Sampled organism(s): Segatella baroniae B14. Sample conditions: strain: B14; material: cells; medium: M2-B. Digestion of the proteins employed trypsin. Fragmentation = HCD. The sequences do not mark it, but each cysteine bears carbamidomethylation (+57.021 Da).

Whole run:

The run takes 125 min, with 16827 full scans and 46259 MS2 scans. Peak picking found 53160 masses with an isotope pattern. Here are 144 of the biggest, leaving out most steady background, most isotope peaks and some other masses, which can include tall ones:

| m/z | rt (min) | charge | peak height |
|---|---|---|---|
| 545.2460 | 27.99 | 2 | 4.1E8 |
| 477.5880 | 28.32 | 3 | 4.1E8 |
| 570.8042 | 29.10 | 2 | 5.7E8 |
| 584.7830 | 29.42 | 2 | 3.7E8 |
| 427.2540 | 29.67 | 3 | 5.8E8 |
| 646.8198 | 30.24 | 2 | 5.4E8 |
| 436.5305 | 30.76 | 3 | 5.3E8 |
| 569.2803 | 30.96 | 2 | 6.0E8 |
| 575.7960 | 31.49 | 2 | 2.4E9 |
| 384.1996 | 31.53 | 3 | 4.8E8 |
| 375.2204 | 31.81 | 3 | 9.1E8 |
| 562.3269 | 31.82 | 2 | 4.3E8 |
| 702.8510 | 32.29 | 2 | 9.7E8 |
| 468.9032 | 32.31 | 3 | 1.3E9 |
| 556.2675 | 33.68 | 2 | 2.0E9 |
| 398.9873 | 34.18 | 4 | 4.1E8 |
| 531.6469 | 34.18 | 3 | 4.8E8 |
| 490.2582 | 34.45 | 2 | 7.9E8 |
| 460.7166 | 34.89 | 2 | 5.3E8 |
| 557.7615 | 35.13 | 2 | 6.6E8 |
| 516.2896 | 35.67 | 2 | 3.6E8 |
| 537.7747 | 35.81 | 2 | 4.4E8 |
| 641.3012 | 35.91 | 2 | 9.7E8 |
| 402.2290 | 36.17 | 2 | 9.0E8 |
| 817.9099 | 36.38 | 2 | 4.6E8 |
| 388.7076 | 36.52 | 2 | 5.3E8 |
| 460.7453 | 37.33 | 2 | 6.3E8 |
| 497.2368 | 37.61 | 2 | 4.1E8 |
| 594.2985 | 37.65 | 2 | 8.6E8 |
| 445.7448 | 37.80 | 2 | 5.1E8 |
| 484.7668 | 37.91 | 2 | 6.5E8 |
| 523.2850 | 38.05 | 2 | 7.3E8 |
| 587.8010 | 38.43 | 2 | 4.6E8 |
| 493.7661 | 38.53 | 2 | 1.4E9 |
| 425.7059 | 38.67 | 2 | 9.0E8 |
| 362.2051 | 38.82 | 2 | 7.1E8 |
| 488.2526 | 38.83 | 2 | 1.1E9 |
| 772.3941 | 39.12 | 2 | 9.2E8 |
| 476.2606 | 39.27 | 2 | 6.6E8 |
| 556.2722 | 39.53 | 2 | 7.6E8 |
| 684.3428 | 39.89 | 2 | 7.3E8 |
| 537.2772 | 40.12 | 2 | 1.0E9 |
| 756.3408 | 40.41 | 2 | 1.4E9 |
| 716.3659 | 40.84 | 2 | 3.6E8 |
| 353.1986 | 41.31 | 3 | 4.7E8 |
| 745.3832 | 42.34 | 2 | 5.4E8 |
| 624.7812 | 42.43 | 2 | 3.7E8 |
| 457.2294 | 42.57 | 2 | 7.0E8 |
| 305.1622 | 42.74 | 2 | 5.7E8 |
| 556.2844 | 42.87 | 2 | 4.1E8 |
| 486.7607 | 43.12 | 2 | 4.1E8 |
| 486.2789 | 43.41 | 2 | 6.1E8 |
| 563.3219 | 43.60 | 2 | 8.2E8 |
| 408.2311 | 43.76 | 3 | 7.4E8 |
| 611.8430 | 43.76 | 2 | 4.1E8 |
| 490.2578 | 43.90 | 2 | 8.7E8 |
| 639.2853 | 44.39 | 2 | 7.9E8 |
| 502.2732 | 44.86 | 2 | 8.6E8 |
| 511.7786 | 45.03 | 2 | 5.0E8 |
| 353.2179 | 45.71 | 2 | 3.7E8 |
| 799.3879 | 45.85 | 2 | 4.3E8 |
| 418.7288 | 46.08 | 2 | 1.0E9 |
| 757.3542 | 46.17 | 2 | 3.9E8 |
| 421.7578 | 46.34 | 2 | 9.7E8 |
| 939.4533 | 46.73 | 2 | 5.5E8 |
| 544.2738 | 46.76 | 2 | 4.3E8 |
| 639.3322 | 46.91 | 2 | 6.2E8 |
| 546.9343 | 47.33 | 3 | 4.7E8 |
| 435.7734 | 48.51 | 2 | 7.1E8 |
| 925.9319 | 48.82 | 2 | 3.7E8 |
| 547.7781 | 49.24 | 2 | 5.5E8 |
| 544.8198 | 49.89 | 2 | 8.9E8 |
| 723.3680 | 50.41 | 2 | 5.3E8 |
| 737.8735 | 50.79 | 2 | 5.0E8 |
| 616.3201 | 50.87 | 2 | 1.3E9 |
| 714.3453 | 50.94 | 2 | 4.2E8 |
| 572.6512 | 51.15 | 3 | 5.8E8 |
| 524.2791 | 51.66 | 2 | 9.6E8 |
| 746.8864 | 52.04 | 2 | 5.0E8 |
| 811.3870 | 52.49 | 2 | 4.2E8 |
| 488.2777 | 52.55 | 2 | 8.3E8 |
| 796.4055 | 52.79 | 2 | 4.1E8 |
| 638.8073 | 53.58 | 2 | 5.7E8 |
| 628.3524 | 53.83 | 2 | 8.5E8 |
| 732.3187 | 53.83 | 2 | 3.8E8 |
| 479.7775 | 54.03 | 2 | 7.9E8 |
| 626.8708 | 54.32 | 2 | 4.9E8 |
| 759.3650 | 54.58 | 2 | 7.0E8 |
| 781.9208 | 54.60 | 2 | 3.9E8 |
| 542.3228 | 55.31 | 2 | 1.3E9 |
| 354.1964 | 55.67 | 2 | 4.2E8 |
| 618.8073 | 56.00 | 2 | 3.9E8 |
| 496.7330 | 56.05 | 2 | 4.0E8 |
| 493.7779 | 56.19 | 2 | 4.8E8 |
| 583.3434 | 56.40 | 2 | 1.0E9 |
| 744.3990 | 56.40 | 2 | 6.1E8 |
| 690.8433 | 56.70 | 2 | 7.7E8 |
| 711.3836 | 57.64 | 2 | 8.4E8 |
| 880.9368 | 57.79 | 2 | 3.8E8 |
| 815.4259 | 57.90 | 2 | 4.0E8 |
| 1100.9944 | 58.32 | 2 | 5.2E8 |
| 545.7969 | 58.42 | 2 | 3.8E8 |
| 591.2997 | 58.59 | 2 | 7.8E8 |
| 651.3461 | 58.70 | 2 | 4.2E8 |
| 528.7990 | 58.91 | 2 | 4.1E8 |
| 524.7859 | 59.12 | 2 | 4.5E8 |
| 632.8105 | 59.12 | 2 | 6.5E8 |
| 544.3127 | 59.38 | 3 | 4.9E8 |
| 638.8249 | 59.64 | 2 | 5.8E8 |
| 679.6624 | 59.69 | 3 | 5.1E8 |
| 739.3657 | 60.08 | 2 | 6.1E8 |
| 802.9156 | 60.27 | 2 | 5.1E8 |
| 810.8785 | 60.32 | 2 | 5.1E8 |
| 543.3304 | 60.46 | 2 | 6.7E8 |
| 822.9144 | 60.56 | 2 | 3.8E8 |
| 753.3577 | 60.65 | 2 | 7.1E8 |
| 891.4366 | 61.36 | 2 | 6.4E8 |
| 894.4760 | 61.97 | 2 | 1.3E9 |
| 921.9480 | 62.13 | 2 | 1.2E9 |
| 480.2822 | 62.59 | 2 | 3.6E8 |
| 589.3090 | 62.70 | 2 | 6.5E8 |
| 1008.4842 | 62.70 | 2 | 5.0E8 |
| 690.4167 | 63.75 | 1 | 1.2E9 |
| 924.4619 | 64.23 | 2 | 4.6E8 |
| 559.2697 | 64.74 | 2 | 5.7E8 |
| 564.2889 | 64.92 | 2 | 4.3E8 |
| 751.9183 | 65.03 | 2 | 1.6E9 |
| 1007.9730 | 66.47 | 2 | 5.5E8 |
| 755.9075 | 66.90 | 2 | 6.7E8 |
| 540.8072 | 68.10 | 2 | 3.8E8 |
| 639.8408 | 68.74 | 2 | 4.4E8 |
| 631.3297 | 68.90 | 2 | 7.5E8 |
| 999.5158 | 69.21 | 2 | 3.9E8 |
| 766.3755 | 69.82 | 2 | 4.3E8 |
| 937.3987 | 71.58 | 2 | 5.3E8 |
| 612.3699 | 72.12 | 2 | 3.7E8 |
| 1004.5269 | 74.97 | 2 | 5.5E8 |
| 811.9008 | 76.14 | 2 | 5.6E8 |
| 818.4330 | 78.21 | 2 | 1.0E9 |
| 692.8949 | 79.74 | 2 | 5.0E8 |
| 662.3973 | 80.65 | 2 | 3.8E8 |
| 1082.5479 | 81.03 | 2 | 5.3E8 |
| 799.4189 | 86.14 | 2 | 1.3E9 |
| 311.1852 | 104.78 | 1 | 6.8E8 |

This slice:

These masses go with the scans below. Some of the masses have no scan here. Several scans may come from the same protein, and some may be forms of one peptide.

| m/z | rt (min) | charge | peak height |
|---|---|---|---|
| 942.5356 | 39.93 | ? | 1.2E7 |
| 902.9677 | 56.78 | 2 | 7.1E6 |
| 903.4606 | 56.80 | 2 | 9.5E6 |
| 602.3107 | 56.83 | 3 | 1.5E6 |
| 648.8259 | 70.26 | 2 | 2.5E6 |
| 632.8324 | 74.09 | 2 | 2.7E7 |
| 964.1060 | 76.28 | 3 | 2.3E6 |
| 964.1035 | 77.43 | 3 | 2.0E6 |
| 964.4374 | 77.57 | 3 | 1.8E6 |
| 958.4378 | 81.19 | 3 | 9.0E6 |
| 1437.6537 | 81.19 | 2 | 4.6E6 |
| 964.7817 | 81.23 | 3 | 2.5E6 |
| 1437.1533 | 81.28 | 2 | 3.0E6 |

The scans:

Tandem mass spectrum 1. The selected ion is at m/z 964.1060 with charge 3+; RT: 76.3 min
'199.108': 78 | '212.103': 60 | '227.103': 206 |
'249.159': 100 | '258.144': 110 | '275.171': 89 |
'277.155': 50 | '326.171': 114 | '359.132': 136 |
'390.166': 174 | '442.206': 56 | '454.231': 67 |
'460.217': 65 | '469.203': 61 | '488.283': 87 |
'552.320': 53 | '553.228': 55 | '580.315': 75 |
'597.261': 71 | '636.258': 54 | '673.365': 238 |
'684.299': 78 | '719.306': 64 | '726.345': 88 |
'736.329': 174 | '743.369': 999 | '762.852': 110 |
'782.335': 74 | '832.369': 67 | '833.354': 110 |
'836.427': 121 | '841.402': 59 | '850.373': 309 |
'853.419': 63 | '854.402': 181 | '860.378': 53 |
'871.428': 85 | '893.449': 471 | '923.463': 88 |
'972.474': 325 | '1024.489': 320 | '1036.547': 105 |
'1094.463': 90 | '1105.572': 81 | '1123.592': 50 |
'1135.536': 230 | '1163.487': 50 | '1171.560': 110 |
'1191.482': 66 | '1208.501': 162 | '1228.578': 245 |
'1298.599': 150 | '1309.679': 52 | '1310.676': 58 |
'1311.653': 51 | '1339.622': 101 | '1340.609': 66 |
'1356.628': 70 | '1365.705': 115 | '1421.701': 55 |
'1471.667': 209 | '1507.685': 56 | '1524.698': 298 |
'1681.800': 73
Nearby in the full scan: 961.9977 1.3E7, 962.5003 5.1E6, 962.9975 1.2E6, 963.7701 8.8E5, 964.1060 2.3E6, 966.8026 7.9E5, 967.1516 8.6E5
Proposed peptides:
  NPFTFENPM(+15.99)NPIDQGFMGYGQNVQK as its M+1 isotope (high)
Source protein: OprO/OprP family protein (PBR_2217, D8DWY9, Segatella baroniae)
Ions assigned: 212.10 (b2) | 258.14 (y2-NH3) | 275.17 (y2) | 326.17 (PID internal) | 442.21 (b4-H2O) | 454.23 (PIDQ internal) | 460.22 (b4) | 488.28 (y4) | 673.37 (y6) | 684.30 (PM(+15.99)NPID internal) | 719.31 (b6-NH3) | 736.33 (b6) | 832.37 (b7-H2O) | 833.35 (b7-NH3) | 836.43 (y7) | 841.40 (y15++) | 850.37 (b7) | 893.45 (y8) | 1024.49 (y9) | 1094.46 (b9) | 1171.56 (y10) | 1191.48 (b10-NH3) | 1208.50 (b10) | 1228.58 (y11) | 1356.63 (y12) | 1471.67 (y13) | 1681.80 (y15)

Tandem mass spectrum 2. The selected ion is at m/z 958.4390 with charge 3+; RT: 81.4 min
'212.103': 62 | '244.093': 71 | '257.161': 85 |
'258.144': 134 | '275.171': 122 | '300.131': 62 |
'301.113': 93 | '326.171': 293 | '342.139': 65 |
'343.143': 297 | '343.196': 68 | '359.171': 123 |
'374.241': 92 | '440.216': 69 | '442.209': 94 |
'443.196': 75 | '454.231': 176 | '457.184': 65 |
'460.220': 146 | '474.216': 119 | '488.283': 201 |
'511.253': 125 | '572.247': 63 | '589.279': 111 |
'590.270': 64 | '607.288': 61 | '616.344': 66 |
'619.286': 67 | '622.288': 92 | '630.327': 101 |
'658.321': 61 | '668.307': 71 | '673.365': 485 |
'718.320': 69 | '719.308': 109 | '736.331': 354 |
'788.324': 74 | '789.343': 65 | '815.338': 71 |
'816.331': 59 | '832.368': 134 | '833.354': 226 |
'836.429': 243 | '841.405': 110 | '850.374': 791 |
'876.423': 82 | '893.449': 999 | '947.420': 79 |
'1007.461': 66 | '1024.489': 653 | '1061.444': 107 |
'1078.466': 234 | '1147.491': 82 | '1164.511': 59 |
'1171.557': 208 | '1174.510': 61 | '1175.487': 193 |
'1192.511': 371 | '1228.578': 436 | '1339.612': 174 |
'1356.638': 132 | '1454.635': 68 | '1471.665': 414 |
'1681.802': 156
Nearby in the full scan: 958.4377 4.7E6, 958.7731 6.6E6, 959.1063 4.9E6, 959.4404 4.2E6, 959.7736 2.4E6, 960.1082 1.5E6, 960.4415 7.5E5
Proposed peptides:
  NPFTFENPMNPIDQGFMGYGQNVQK (very high)
Source protein: OprO/OprP family protein (PBR_2217, D8DWY9, Segatella baroniae)
Ions assigned: 212.10 (b2) | 244.09 (EN internal) | 257.16 (y2-H2O) | 258.14 (y2-NH3) | 275.17 (y2) | 300.13 (GQN internal) | 301.11 (DQG internal) | 326.17 (PID internal) | 343.14 (NPM internal) | 359.17 (b3) | 374.24 (y3) | 440.22 (NPID internal) | 442.21 (b4-H2O) | 443.20 (b4-NH3) | 454.23 (PIDQ internal) | 457.18 (NPMN internal) | 460.22 (b4) | 488.28 (y4) | 511.25 (PIDQG internal) | 589.28 (b5-H2O) | 607.29 (b5) | 616.34 (y5) | 622.29 (PFTFE internal) | 658.32 (PIDQGF internal) | 668.31 (PMNPID internal) | 673.37 (y6) | 718.32 (b6-H2O) | 719.31 (b6-NH3) | 736.33 (b6) | 832.37 (b7-H2O) | 833.35 (b7-NH3) | 836.43 (y7) | 841.41 (y15++) | 850.37 (b7) | 876.42 (y8-NH3) | 893.45 (y8) | 947.42 (b8) | 1007.46 (y9-NH3) | 1024.49 (y9) | 1061.44 (b9-NH3) | 1078.47 (b9) | 1164.51 (a10) | 1171.56 (y10) | 1174.51 (b10-H2O) | 1175.49 (b10-NH3) | 1192.51 (b10) | 1228.58 (y11) | 1339.61 (y12-NH3) | 1356.64 (y12) | 1454.64 (y13-NH3) | 1471.67 (y13) | 1681.80 (y15)

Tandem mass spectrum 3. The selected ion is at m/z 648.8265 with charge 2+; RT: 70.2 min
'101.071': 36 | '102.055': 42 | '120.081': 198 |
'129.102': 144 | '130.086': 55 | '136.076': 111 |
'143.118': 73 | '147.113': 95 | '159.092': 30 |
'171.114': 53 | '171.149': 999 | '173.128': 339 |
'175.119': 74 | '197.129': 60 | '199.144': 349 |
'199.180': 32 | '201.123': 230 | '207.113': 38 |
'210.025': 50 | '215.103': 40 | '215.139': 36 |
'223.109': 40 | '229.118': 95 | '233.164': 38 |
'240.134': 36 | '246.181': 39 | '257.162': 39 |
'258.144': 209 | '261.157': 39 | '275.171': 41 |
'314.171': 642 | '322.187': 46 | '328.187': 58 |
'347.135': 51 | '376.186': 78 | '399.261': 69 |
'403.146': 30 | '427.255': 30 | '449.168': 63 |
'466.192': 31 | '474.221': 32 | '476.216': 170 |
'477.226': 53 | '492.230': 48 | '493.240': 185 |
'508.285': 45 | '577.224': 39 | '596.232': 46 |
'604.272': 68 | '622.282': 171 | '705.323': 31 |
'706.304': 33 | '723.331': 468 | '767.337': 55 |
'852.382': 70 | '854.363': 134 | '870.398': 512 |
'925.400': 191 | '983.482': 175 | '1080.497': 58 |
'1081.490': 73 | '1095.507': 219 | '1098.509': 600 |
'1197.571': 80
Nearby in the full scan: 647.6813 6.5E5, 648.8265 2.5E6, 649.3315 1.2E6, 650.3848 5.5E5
Proposed peptides:
  VVDLFTEW(+31.99)QK (high)
Source protein: OprO/OprP family protein (PBR_2217, D8DWY9, Segatella baroniae)
Ions assigned: 101.07 (Imm-Q) | 102.06 (Imm-E) | 120.08 (Imm-F) | 129.10 (y1-H2O) | 130.09 (y1-NH3) | 147.11 (y1) | 159.09 (Imm-W) | 171.15 (a2) | 199.14 (b2) | 201.12 (DL-CO internal) | 215.10 (VD internal) | 229.12 (DL internal) | 257.16 (y2-H2O) | 258.14 (y2-NH3) | 275.17 (y2) | 314.17 (b3) | 328.19 (VDL internal) | 347.14 (W(+31.99)Q internal) | 376.19 (DLF internal) | 399.26 (a4) | 427.26 (b4) | 449.17 (TEW(+31.99) internal) | 476.22 (y3-NH3) | 493.24 (y3) | 577.22 (TEW(+31.99)Q internal) | 596.23 (FTEW(+31.99) internal) | 604.27 (y4-H2O) | 622.28 (y4) | 705.32 (y5-H2O) | 706.30 (y5-NH3) | 723.33 (y5) | 852.38 (y6-H2O) | 870.40 (y6) | 983.48 (y7) | 1080.50 (y8-H2O) | 1081.49 (y8-NH3) | 1098.51 (y8) | 1197.57 (y9)

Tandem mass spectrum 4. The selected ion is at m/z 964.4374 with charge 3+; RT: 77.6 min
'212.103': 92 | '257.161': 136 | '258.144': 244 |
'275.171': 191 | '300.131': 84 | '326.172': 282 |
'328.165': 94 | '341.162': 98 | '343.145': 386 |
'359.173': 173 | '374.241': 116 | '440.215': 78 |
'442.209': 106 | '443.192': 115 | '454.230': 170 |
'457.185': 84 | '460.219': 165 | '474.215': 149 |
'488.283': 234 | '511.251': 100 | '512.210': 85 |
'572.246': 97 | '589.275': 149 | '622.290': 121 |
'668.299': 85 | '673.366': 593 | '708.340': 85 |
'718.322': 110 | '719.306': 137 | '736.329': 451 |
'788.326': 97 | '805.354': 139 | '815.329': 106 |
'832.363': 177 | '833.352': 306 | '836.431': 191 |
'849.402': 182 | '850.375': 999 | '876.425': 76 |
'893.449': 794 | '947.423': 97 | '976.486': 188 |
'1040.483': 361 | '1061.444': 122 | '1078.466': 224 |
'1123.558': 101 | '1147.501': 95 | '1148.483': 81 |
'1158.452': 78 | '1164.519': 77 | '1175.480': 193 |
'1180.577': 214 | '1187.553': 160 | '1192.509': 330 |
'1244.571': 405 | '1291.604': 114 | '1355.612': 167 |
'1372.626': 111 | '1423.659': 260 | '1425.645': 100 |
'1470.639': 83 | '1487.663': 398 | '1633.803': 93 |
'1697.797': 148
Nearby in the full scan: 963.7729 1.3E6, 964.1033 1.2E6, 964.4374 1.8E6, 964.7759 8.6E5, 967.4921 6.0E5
Proposed peptides:
  NPFTFENPMNPIDQGFM(+15.99)GYGQNVQK as its M+2 isotope (very high)
Source protein: OprO/OprP family protein (PBR_2217, D8DWY9, Segatella baroniae)
Ions assigned: 212.10 (b2) | 257.16 (y2-H2O) | 258.14 (y2-NH3) | 275.17 (y2) | 300.13 (GQN internal) | 326.17 (PID internal) | 341.16 (b3-H2O) | 343.15 (NPM internal) | 359.17 (b3) | 374.24 (y3) | 440.22 (NPID internal) | 442.21 (b4-H2O) | 443.19 (b4-NH3) | 454.23 (PIDQ internal) | 457.19 (NPMN internal) | 460.22 (b4) | 488.28 (y4) | 511.25 (PIDQG internal) | 589.28 (b5-H2O) | 622.29 (PFTFE internal) | 673.37 (y6) | 708.34 (a6) | 718.32 (b6-H2O) | 719.31 (b6-NH3) | 736.33 (b6) | 832.36 (b7-H2O) | 833.35 (b7-NH3) | 836.43 (y7) | 849.40 (y15++) | 850.38 (b7) | 876.43 (y8-NH3) | 893.45 (y8) | 947.42 (b8) | 976.49 (y9-CH4SO) | 1040.48 (y9) | 1061.44 (b9-NH3) | 1078.47 (b9) | 1123.56 (y10-CH4SO) | 1164.52 (a10) | 1175.48 (b10-NH3) | 1180.58 (y11-CH4SO) | 1187.55 (y10) | 1192.51 (b10) | 1244.57 (y11) | 1355.61 (y12-NH3) | 1372.63 (y12) | 1423.66 (y13-CH4SO) | 1470.64 (y13-NH3) | 1487.66 (y13) | 1633.80 (y15-CH4SO) | 1697.80 (y15)

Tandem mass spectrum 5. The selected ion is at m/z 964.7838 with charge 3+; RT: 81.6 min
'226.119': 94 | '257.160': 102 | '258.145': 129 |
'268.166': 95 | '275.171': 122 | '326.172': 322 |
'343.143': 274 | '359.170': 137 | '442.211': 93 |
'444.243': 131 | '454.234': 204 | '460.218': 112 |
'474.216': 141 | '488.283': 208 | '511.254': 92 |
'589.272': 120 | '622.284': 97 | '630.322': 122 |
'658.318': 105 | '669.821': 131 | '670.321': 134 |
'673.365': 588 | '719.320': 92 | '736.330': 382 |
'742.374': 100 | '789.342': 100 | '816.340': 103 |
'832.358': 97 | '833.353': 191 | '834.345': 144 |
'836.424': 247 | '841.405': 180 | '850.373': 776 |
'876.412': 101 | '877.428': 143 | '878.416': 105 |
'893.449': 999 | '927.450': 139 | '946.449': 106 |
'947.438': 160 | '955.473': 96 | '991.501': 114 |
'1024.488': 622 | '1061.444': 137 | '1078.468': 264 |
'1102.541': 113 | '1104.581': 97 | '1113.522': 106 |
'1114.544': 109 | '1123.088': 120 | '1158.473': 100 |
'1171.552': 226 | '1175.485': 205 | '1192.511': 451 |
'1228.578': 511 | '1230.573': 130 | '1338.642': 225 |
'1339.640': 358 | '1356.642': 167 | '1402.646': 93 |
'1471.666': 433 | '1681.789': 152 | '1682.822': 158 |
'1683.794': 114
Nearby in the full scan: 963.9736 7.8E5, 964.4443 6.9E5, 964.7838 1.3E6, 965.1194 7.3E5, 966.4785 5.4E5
Proposed peptides:
  NPFTFENPM(+15.99)NPIDQGFMGYGQNVQK as its M+3 isotope (low)
  NPFTFENPMNP(+15.99)IDQGFMGYGQNVQK as its M+3 isotope (very low)
Positional isomers that this scan does not fully resolve.
Source protein: OprO/OprP family protein (PBR_2217, D8DWY9, Segatella baroniae)
Ions assigned for the leading candidate: 257.16 (y2-H2O) | 258.15 (y2-NH3) | 275.17 (y2) | 326.17 (PID internal) | 359.17 (b3) | 442.21 (b4-H2O) | 460.22 (b4) | 488.28 (y4) | 511.25 (PIDQG internal) | 589.27 (b5-H2O) | 622.28 (PFTFE internal) | 658.32 (PIDQGF internal) | 673.37 (y6) | 736.33 (b6) | 832.36 (b7-H2O) | 833.35 (b7-NH3) | 836.42 (y7) | 841.41 (y15++) | 850.37 (b7) | 876.41 (y8-NH3) | 893.45 (y8) | 1024.49 (y9) | 1171.55 (y10) | 1228.58 (y11) | 1356.64 (y12) | 1471.67 (y13) | 1681.79 (y15)

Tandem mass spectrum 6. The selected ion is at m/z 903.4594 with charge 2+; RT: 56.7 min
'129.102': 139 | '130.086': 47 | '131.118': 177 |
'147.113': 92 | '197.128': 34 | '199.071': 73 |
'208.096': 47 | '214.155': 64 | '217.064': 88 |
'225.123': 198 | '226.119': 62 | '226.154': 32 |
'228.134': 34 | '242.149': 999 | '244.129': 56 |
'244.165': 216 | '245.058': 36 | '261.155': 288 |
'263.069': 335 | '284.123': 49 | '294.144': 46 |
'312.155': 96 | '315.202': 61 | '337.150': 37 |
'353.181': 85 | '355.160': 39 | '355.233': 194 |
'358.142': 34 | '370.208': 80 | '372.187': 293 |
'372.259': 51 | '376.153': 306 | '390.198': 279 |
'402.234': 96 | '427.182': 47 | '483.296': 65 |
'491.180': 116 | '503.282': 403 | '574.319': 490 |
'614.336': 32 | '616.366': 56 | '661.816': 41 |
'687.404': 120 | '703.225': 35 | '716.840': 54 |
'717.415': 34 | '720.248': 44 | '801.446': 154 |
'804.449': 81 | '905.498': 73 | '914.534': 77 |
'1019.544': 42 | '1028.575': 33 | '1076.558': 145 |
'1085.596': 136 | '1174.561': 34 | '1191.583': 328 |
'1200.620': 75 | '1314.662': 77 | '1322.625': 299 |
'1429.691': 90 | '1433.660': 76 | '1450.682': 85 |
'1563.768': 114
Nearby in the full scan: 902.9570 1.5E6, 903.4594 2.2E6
Proposed peptides:
  IQLQMN(+0.98)GNTSTLTSAPK as its M+1 isotope (high)
Source protein: OprO/OprP family protein (PBR_2217, D8DWY9, Segatella baroniae)
Ions assigned: 129.10 (y1-H2O) | 130.09 (y1-NH3) | 147.11 (y1) | 214.16 (a2) | 225.12 (b2-NH3) | 226.15 (y2-H2O) | 242.15 (b2) | 244.17 (y2) | 315.20 (y3) | 355.23 (b3) | 370.21 (QLQ internal) | 402.23 (y4) | 483.30 (b4) | 503.28 (y5) | 614.34 (b5) | 616.37 (y6) | 661.82 (y13++) | 716.84 (y14-H2O++) | 717.42 (y7) | 804.45 (y8) | 905.50 (y9) | 1019.54 (y10) | 1076.56 (y11) | 1174.56 (y12-NH3) | 1191.58 (y12) | 1322.63 (y13) | 1433.66 (y14-NH3) | 1450.68 (y14) | 1563.77 (y15)

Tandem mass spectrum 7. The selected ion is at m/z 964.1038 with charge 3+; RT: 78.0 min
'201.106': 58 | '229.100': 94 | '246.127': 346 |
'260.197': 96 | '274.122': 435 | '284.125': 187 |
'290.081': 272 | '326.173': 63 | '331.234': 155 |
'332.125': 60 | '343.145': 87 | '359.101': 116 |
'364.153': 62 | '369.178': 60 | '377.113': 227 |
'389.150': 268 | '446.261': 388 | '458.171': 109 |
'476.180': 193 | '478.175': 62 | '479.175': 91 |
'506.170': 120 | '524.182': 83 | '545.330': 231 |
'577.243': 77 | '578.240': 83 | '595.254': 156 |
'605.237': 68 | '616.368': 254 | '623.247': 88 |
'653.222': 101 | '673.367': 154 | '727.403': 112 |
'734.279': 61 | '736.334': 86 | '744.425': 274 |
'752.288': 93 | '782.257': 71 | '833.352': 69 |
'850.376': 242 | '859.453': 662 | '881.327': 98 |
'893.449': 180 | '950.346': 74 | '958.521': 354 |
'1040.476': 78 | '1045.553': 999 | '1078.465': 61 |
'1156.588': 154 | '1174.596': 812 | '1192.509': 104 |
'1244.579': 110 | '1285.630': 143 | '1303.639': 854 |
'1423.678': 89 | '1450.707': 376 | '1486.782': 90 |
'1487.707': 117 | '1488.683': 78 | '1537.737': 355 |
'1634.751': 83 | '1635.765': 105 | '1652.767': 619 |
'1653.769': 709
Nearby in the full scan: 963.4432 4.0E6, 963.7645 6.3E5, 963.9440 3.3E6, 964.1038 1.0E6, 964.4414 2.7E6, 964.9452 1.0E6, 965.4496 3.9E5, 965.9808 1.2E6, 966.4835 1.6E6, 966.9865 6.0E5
Proposed peptides:
  NPFTFENPMNPIDQGFM(+15.99)GYGQNVQK as its M+1 isotope (high)
Source protein: OprO/OprP family protein (PBR_2217, D8DWY9, Segatella baroniae)
Ions assigned: 673.37 (y6) | 736.33 (b6) | 833.35 (b7-NH3) | 850.38 (b7) | 893.45 (y8) | 1040.48 (y9) | 1078.47 (b9) | 1192.51 (b10) | 1244.58 (y11)

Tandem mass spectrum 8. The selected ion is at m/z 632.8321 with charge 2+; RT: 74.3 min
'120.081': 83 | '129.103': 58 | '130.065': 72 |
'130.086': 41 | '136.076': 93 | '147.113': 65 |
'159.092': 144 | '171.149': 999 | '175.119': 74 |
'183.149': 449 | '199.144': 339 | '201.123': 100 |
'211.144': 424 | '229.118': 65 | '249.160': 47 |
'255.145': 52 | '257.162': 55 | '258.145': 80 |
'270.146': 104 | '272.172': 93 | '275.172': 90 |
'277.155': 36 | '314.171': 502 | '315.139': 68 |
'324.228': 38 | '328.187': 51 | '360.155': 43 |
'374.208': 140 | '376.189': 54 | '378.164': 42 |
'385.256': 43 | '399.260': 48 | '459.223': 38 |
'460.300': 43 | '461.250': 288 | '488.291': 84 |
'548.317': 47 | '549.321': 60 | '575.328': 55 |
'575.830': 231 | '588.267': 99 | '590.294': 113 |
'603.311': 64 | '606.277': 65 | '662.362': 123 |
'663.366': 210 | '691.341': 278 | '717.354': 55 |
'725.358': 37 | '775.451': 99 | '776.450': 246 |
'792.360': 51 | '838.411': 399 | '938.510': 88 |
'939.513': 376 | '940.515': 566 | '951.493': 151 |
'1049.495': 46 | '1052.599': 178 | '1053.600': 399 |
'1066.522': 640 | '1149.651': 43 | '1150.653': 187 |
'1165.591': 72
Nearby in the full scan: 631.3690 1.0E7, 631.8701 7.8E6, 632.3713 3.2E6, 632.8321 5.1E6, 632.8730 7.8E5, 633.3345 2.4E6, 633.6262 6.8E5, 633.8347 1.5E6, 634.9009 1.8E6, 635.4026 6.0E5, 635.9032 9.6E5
Against scan 3, the neutral mass is about 31.99 Da lighter. Recurring here: that scan's b2, b3, y1 and y2. Moved by the same mass: scan 3's y3 to 461.25, y4 to 590.29, y5 to 691.34, y6 to 838.41, y7 to 951.49.
Proposed peptides:
  VVDLFTEWQK (very high)
Source protein: OprO/OprP family protein (PBR_2217, D8DWY9, Segatella baroniae)
Ions assigned: 120.08 (Imm-F) | 129.10 (y1-H2O) | 130.09 (y1-NH3) | 147.11 (y1) | 159.09 (Imm-W) | 171.15 (a2) | 199.14 (b2) | 201.12 (DL-CO internal) | 229.12 (DL internal) | 257.16 (y2-H2O) | 258.15 (y2-NH3) | 275.17 (y2) | 314.17 (b3) | 328.19 (VDL internal) | 360.16 (FTE-H2O internal) | 376.19 (DLF internal) | 378.16 (FTE internal) | 461.25 (y3) | 590.29 (y4) | 691.34 (y5) | 838.41 (y6) | 951.49 (y7) | 1049.50 (y8-NH3) | 1066.52 (y8) | 1165.59 (y9)
Apparently also in the isolation window: IPLYINYLPR (2+, m/z 631.37): 175.12 (y1) | 211.14 (b2) | 272.17 (y2) | 324.23 (b3) | 385.26 (y3) | 548.32 (y4) | 662.36 (y5) | 775.45 (y6) | 938.51 (y7)

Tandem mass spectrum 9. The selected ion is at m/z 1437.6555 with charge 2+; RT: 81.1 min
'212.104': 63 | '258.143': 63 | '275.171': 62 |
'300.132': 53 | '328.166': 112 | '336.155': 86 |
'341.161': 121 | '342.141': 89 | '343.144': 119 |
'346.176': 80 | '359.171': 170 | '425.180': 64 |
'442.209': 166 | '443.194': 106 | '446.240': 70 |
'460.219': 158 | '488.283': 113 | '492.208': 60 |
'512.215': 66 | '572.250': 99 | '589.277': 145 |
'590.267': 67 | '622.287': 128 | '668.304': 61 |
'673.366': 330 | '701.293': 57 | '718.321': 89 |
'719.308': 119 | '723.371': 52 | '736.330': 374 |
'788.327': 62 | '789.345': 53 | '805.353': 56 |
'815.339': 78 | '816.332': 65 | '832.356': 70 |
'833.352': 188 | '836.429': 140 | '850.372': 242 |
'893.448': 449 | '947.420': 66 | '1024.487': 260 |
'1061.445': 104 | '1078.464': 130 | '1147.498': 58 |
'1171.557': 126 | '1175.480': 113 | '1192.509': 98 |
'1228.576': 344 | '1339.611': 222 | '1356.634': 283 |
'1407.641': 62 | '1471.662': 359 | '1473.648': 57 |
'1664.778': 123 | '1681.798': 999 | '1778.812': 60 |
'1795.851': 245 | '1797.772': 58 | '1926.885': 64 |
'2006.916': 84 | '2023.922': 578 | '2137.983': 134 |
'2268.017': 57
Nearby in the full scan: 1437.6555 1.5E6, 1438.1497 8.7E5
Proposed peptides:
  NPFTFENPMNPIDQGFMGYGQNVQK as its M+1 isotope (very high)
Source protein: OprO/OprP family protein (PBR_2217, D8DWY9, Segatella baroniae)
Ions assigned: 212.10 (b2) | 258.14 (y2-NH3) | 275.17 (y2) | 300.13 (GQN internal) | 328.17 (PFT-H2O internal) | 341.16 (b3-H2O) | 342.14 (b3-NH3) | 343.14 (NPM internal) | 346.18 (PFT internal) | 359.17 (b3) | 442.21 (b4-H2O) | 443.19 (b4-NH3) | 460.22 (b4) | 488.28 (y4) | 492.21 (TFEN internal) | 589.28 (b5-H2O) | 590.27 (b5-NH3) | 622.29 (PFTFE internal) | 668.30 (PMNPID internal) | 673.37 (y6) | 718.32 (b6-H2O) | 719.31 (b6-NH3) | 736.33 (b6) | 832.36 (b7-H2O) | 833.35 (b7-NH3) | 836.43 (y7) | 850.37 (b7) | 893.45 (y8) | 947.42 (b8) | 1024.49 (y9) | 1061.45 (b9-NH3) | 1078.46 (b9) | 1171.56 (y10) | 1175.48 (b10-NH3) | 1192.51 (b10) | 1228.58 (y11) | 1339.61 (y12-NH3) | 1356.63 (y12) | 1471.66 (y13) | 1664.78 (y15-NH3) | 1681.80 (y15) | 1778.81 (y16-NH3) | 1795.85 (y16) | 1926.89 (y17) | 2006.92 (y18-NH3) | 2023.92 (y18) | 2137.98 (y19)

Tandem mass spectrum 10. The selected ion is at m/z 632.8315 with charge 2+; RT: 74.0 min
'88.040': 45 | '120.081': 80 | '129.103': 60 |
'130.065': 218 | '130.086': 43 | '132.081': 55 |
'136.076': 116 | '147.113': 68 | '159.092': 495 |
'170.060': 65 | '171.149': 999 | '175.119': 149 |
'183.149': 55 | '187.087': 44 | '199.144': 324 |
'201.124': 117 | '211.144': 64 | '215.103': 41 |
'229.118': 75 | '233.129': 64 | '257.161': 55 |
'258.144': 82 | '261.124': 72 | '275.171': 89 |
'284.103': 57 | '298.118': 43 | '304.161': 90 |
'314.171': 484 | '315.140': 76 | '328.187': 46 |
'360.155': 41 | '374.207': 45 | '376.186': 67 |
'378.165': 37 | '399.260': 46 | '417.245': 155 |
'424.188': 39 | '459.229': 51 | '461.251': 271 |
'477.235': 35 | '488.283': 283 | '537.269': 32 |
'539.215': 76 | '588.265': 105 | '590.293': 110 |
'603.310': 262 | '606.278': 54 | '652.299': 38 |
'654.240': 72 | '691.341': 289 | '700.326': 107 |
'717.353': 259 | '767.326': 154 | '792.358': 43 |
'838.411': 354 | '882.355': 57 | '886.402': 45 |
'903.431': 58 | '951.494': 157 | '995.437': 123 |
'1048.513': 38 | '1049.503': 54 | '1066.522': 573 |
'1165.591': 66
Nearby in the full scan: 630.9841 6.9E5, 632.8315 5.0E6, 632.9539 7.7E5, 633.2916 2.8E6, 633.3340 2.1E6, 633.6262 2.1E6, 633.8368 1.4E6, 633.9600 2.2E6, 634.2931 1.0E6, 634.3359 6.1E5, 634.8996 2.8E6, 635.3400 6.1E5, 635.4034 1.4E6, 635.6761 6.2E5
The same precursor as scan 8 and at about the same time. Shared peaks include scan 8's y2, y3, y4, y5, y6, y7, y8 and y9.
Proposed peptides:
  VVDLFTEWQK (very high)
Source protein: OprO/OprP family protein (PBR_2217, D8DWY9, Segatella baroniae)
Ions assigned: 88.04 (Imm-D) | 120.08 (Imm-F) | 129.10 (y1-H2O) | 130.09 (y1-NH3) | 147.11 (y1) | 159.09 (Imm-W) | 171.15 (a2) | 199.14 (b2) | 201.12 (DL-CO internal) | 215.10 (VD internal) | 229.12 (DL internal) | 257.16 (y2-H2O) | 258.14 (y2-NH3) | 275.17 (y2) | 314.17 (b3) | 328.19 (VDL internal) | 360.16 (FTE-H2O internal) | 376.19 (DLF internal) | 378.17 (FTE internal) | 461.25 (y3) | 477.24 (DLFT internal) | 590.29 (y4) | 691.34 (y5) | 838.41 (y6) | 951.49 (y7) | 1048.51 (y8-H2O) | 1049.50 (y8-NH3) | 1066.52 (y8) | 1165.59 (y9)
Apparently also in the isolation window: LPYYDDLDWNDAIER (3+, m/z 633.29): 175.12 (y1) | 211.14 (b2) | 304.16 (y2) | 374.21 (b3) | 417.25 (y3) | 488.28 (y4) | 537.27 (b4) | 603.31 (y5) | 652.30 (b5) | 717.35 (y6) | 767.33 (b6) | 903.43 (y7) | 995.44 (b8)

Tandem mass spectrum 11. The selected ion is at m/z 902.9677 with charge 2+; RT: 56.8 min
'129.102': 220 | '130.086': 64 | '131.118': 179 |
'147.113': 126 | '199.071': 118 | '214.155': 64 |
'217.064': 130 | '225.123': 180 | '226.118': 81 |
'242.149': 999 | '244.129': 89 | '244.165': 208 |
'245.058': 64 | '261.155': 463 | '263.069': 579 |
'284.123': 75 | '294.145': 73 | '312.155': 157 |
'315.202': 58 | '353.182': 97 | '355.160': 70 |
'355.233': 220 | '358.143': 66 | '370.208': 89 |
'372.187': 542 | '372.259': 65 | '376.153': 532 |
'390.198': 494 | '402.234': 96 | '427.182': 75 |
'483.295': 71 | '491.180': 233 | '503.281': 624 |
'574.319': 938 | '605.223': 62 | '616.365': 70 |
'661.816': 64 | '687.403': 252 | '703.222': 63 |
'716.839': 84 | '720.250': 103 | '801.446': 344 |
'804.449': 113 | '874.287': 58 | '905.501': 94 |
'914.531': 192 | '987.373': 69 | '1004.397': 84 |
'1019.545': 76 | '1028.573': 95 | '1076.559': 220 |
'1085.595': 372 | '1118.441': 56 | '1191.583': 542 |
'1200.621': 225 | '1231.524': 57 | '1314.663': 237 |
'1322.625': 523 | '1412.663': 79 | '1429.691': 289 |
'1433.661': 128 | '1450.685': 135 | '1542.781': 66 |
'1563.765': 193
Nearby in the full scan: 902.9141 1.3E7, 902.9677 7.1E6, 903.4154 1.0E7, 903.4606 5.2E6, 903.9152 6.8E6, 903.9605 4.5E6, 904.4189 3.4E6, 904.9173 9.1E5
Proposed peptides:
  IQLQMN(+0.98)GNTSTLTSAPK (high)
Source protein: OprO/OprP family protein (PBR_2217, D8DWY9, Segatella baroniae)
Ions assigned: 129.10 (y1-H2O) | 130.09 (y1-NH3) | 147.11 (y1) | 214.16 (a2) | 225.12 (b2-NH3) | 242.15 (b2) | 244.17 (y2) | 315.20 (y3) | 355.23 (b3) | 370.21 (QLQ internal) | 402.23 (y4) | 483.30 (b4) | 503.28 (y5) | 616.37 (y6) | 661.82 (y13++) | 716.84 (y14-H2O++) | 804.45 (y8) | 905.50 (y9) | 1019.55 (y10) | 1076.56 (y11) | 1191.58 (y12) | 1322.63 (y13) | 1433.66 (y14-NH3) | 1450.69 (y14) | 1563.77 (y15)

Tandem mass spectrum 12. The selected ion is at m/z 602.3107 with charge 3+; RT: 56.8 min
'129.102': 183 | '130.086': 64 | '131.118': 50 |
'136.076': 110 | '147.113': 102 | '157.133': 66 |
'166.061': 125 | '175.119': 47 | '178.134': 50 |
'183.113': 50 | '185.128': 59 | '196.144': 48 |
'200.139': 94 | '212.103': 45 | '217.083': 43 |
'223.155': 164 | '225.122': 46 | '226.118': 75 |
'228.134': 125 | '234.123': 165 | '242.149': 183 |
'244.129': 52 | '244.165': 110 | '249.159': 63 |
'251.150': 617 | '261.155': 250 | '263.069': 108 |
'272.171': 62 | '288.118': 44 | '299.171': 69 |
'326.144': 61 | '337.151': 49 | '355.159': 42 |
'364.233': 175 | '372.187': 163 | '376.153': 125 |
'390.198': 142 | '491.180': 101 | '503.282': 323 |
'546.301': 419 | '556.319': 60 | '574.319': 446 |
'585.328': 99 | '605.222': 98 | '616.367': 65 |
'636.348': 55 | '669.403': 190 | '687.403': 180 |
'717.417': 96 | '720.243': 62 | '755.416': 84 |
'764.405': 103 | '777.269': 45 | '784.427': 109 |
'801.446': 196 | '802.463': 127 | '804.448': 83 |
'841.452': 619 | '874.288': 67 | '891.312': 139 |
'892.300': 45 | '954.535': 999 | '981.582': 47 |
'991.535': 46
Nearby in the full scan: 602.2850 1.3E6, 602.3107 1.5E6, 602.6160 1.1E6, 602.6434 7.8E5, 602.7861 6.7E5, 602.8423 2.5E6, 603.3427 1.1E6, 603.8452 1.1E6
The same neutral mass as scan 11, at another charge and at about the same time. Shared peaks include that scan's b2, y1, y2, y5, y6 and y8.
Proposed peptides:
  IQLQMN(+0.98)GNTSTLTSAPK (low)
  IQLQMNGN(+0.98)TSTLTSAPK (very low)
  IQLQMNGNTSTLTSAPK as its M+1 isotope (very low)
The extra dalton could be deamidation or an isotope peak.
Source protein: OprO/OprP family protein (PBR_2217, D8DWY9, Segatella baroniae)
Ions assigned for the leading candidate: 129.10 (y1-H2O) | 130.09 (y1-NH3) | 147.11 (y1) | 225.12 (b2-NH3) | 242.15 (b2) | 244.17 (y2) | 503.28 (y5) | 616.37 (y6) | 717.42 (y7) | 804.45 (y8)

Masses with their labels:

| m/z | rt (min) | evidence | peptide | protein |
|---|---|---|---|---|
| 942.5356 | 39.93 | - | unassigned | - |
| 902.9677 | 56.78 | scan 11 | IQLQMN(+0.98)GNTSTLTSAPK | OprO/OprP family protein (D8DWY9) |
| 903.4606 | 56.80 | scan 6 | IQLQMN(+0.98)GNTSTLTSAPK as its M+1 isotope | OprO/OprP family protein (D8DWY9) |
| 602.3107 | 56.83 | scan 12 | IQLQMN(+0.98)GNTSTLTSAPK (uncertain) | OprO/OprP family protein (D8DWY9) |
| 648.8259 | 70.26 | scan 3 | VVDLFTEW(+31.99)QK | OprO/OprP family protein (D8DWY9) |
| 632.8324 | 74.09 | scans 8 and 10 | VVDLFTEWQK | OprO/OprP family protein (D8DWY9) |
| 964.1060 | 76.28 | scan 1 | NPFTFENPM(+15.99)NPIDQGFMGYGQNVQK as its M+1 isotope | OprO/OprP family protein (D8DWY9) |
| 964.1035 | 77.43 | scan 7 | NPFTFENPMNPIDQGFM(+15.99)GYGQNVQK as its M+1 isotope | OprO/OprP family protein (D8DWY9) |
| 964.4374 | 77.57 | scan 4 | NPFTFENPMNPIDQGFM(+15.99)GYGQNVQK as its M+2 isotope | OprO/OprP family protein (D8DWY9) |
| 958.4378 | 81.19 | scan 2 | NPFTFENPMNPIDQGFMGYGQNVQK | OprO/OprP family protein (D8DWY9) |
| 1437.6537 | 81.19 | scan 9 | NPFTFENPMNPIDQGFMGYGQNVQK as its M+1 isotope | OprO/OprP family protein (D8DWY9) |
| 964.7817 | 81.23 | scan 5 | NPFTFENPM(+15.99)NPIDQGFMGYGQNVQK as its M+3 isotope (site uncertain) | OprO/OprP family protein (D8DWY9) |
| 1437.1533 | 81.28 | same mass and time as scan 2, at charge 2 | NPFTFENPMNPIDQGFMGYGQNVQK | OprO/OprP family protein (D8DWY9) |

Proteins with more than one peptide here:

- Scans 1, 2, 3, 4, 5, 6, 7, 8, 9, 10, 11 and 12: 3 peptides of OprO/OprP family protein (PBR_2217, D8DWY9, Segatella baroniae). These scans cover residues 74-100 and 113-137 of its 372 residues.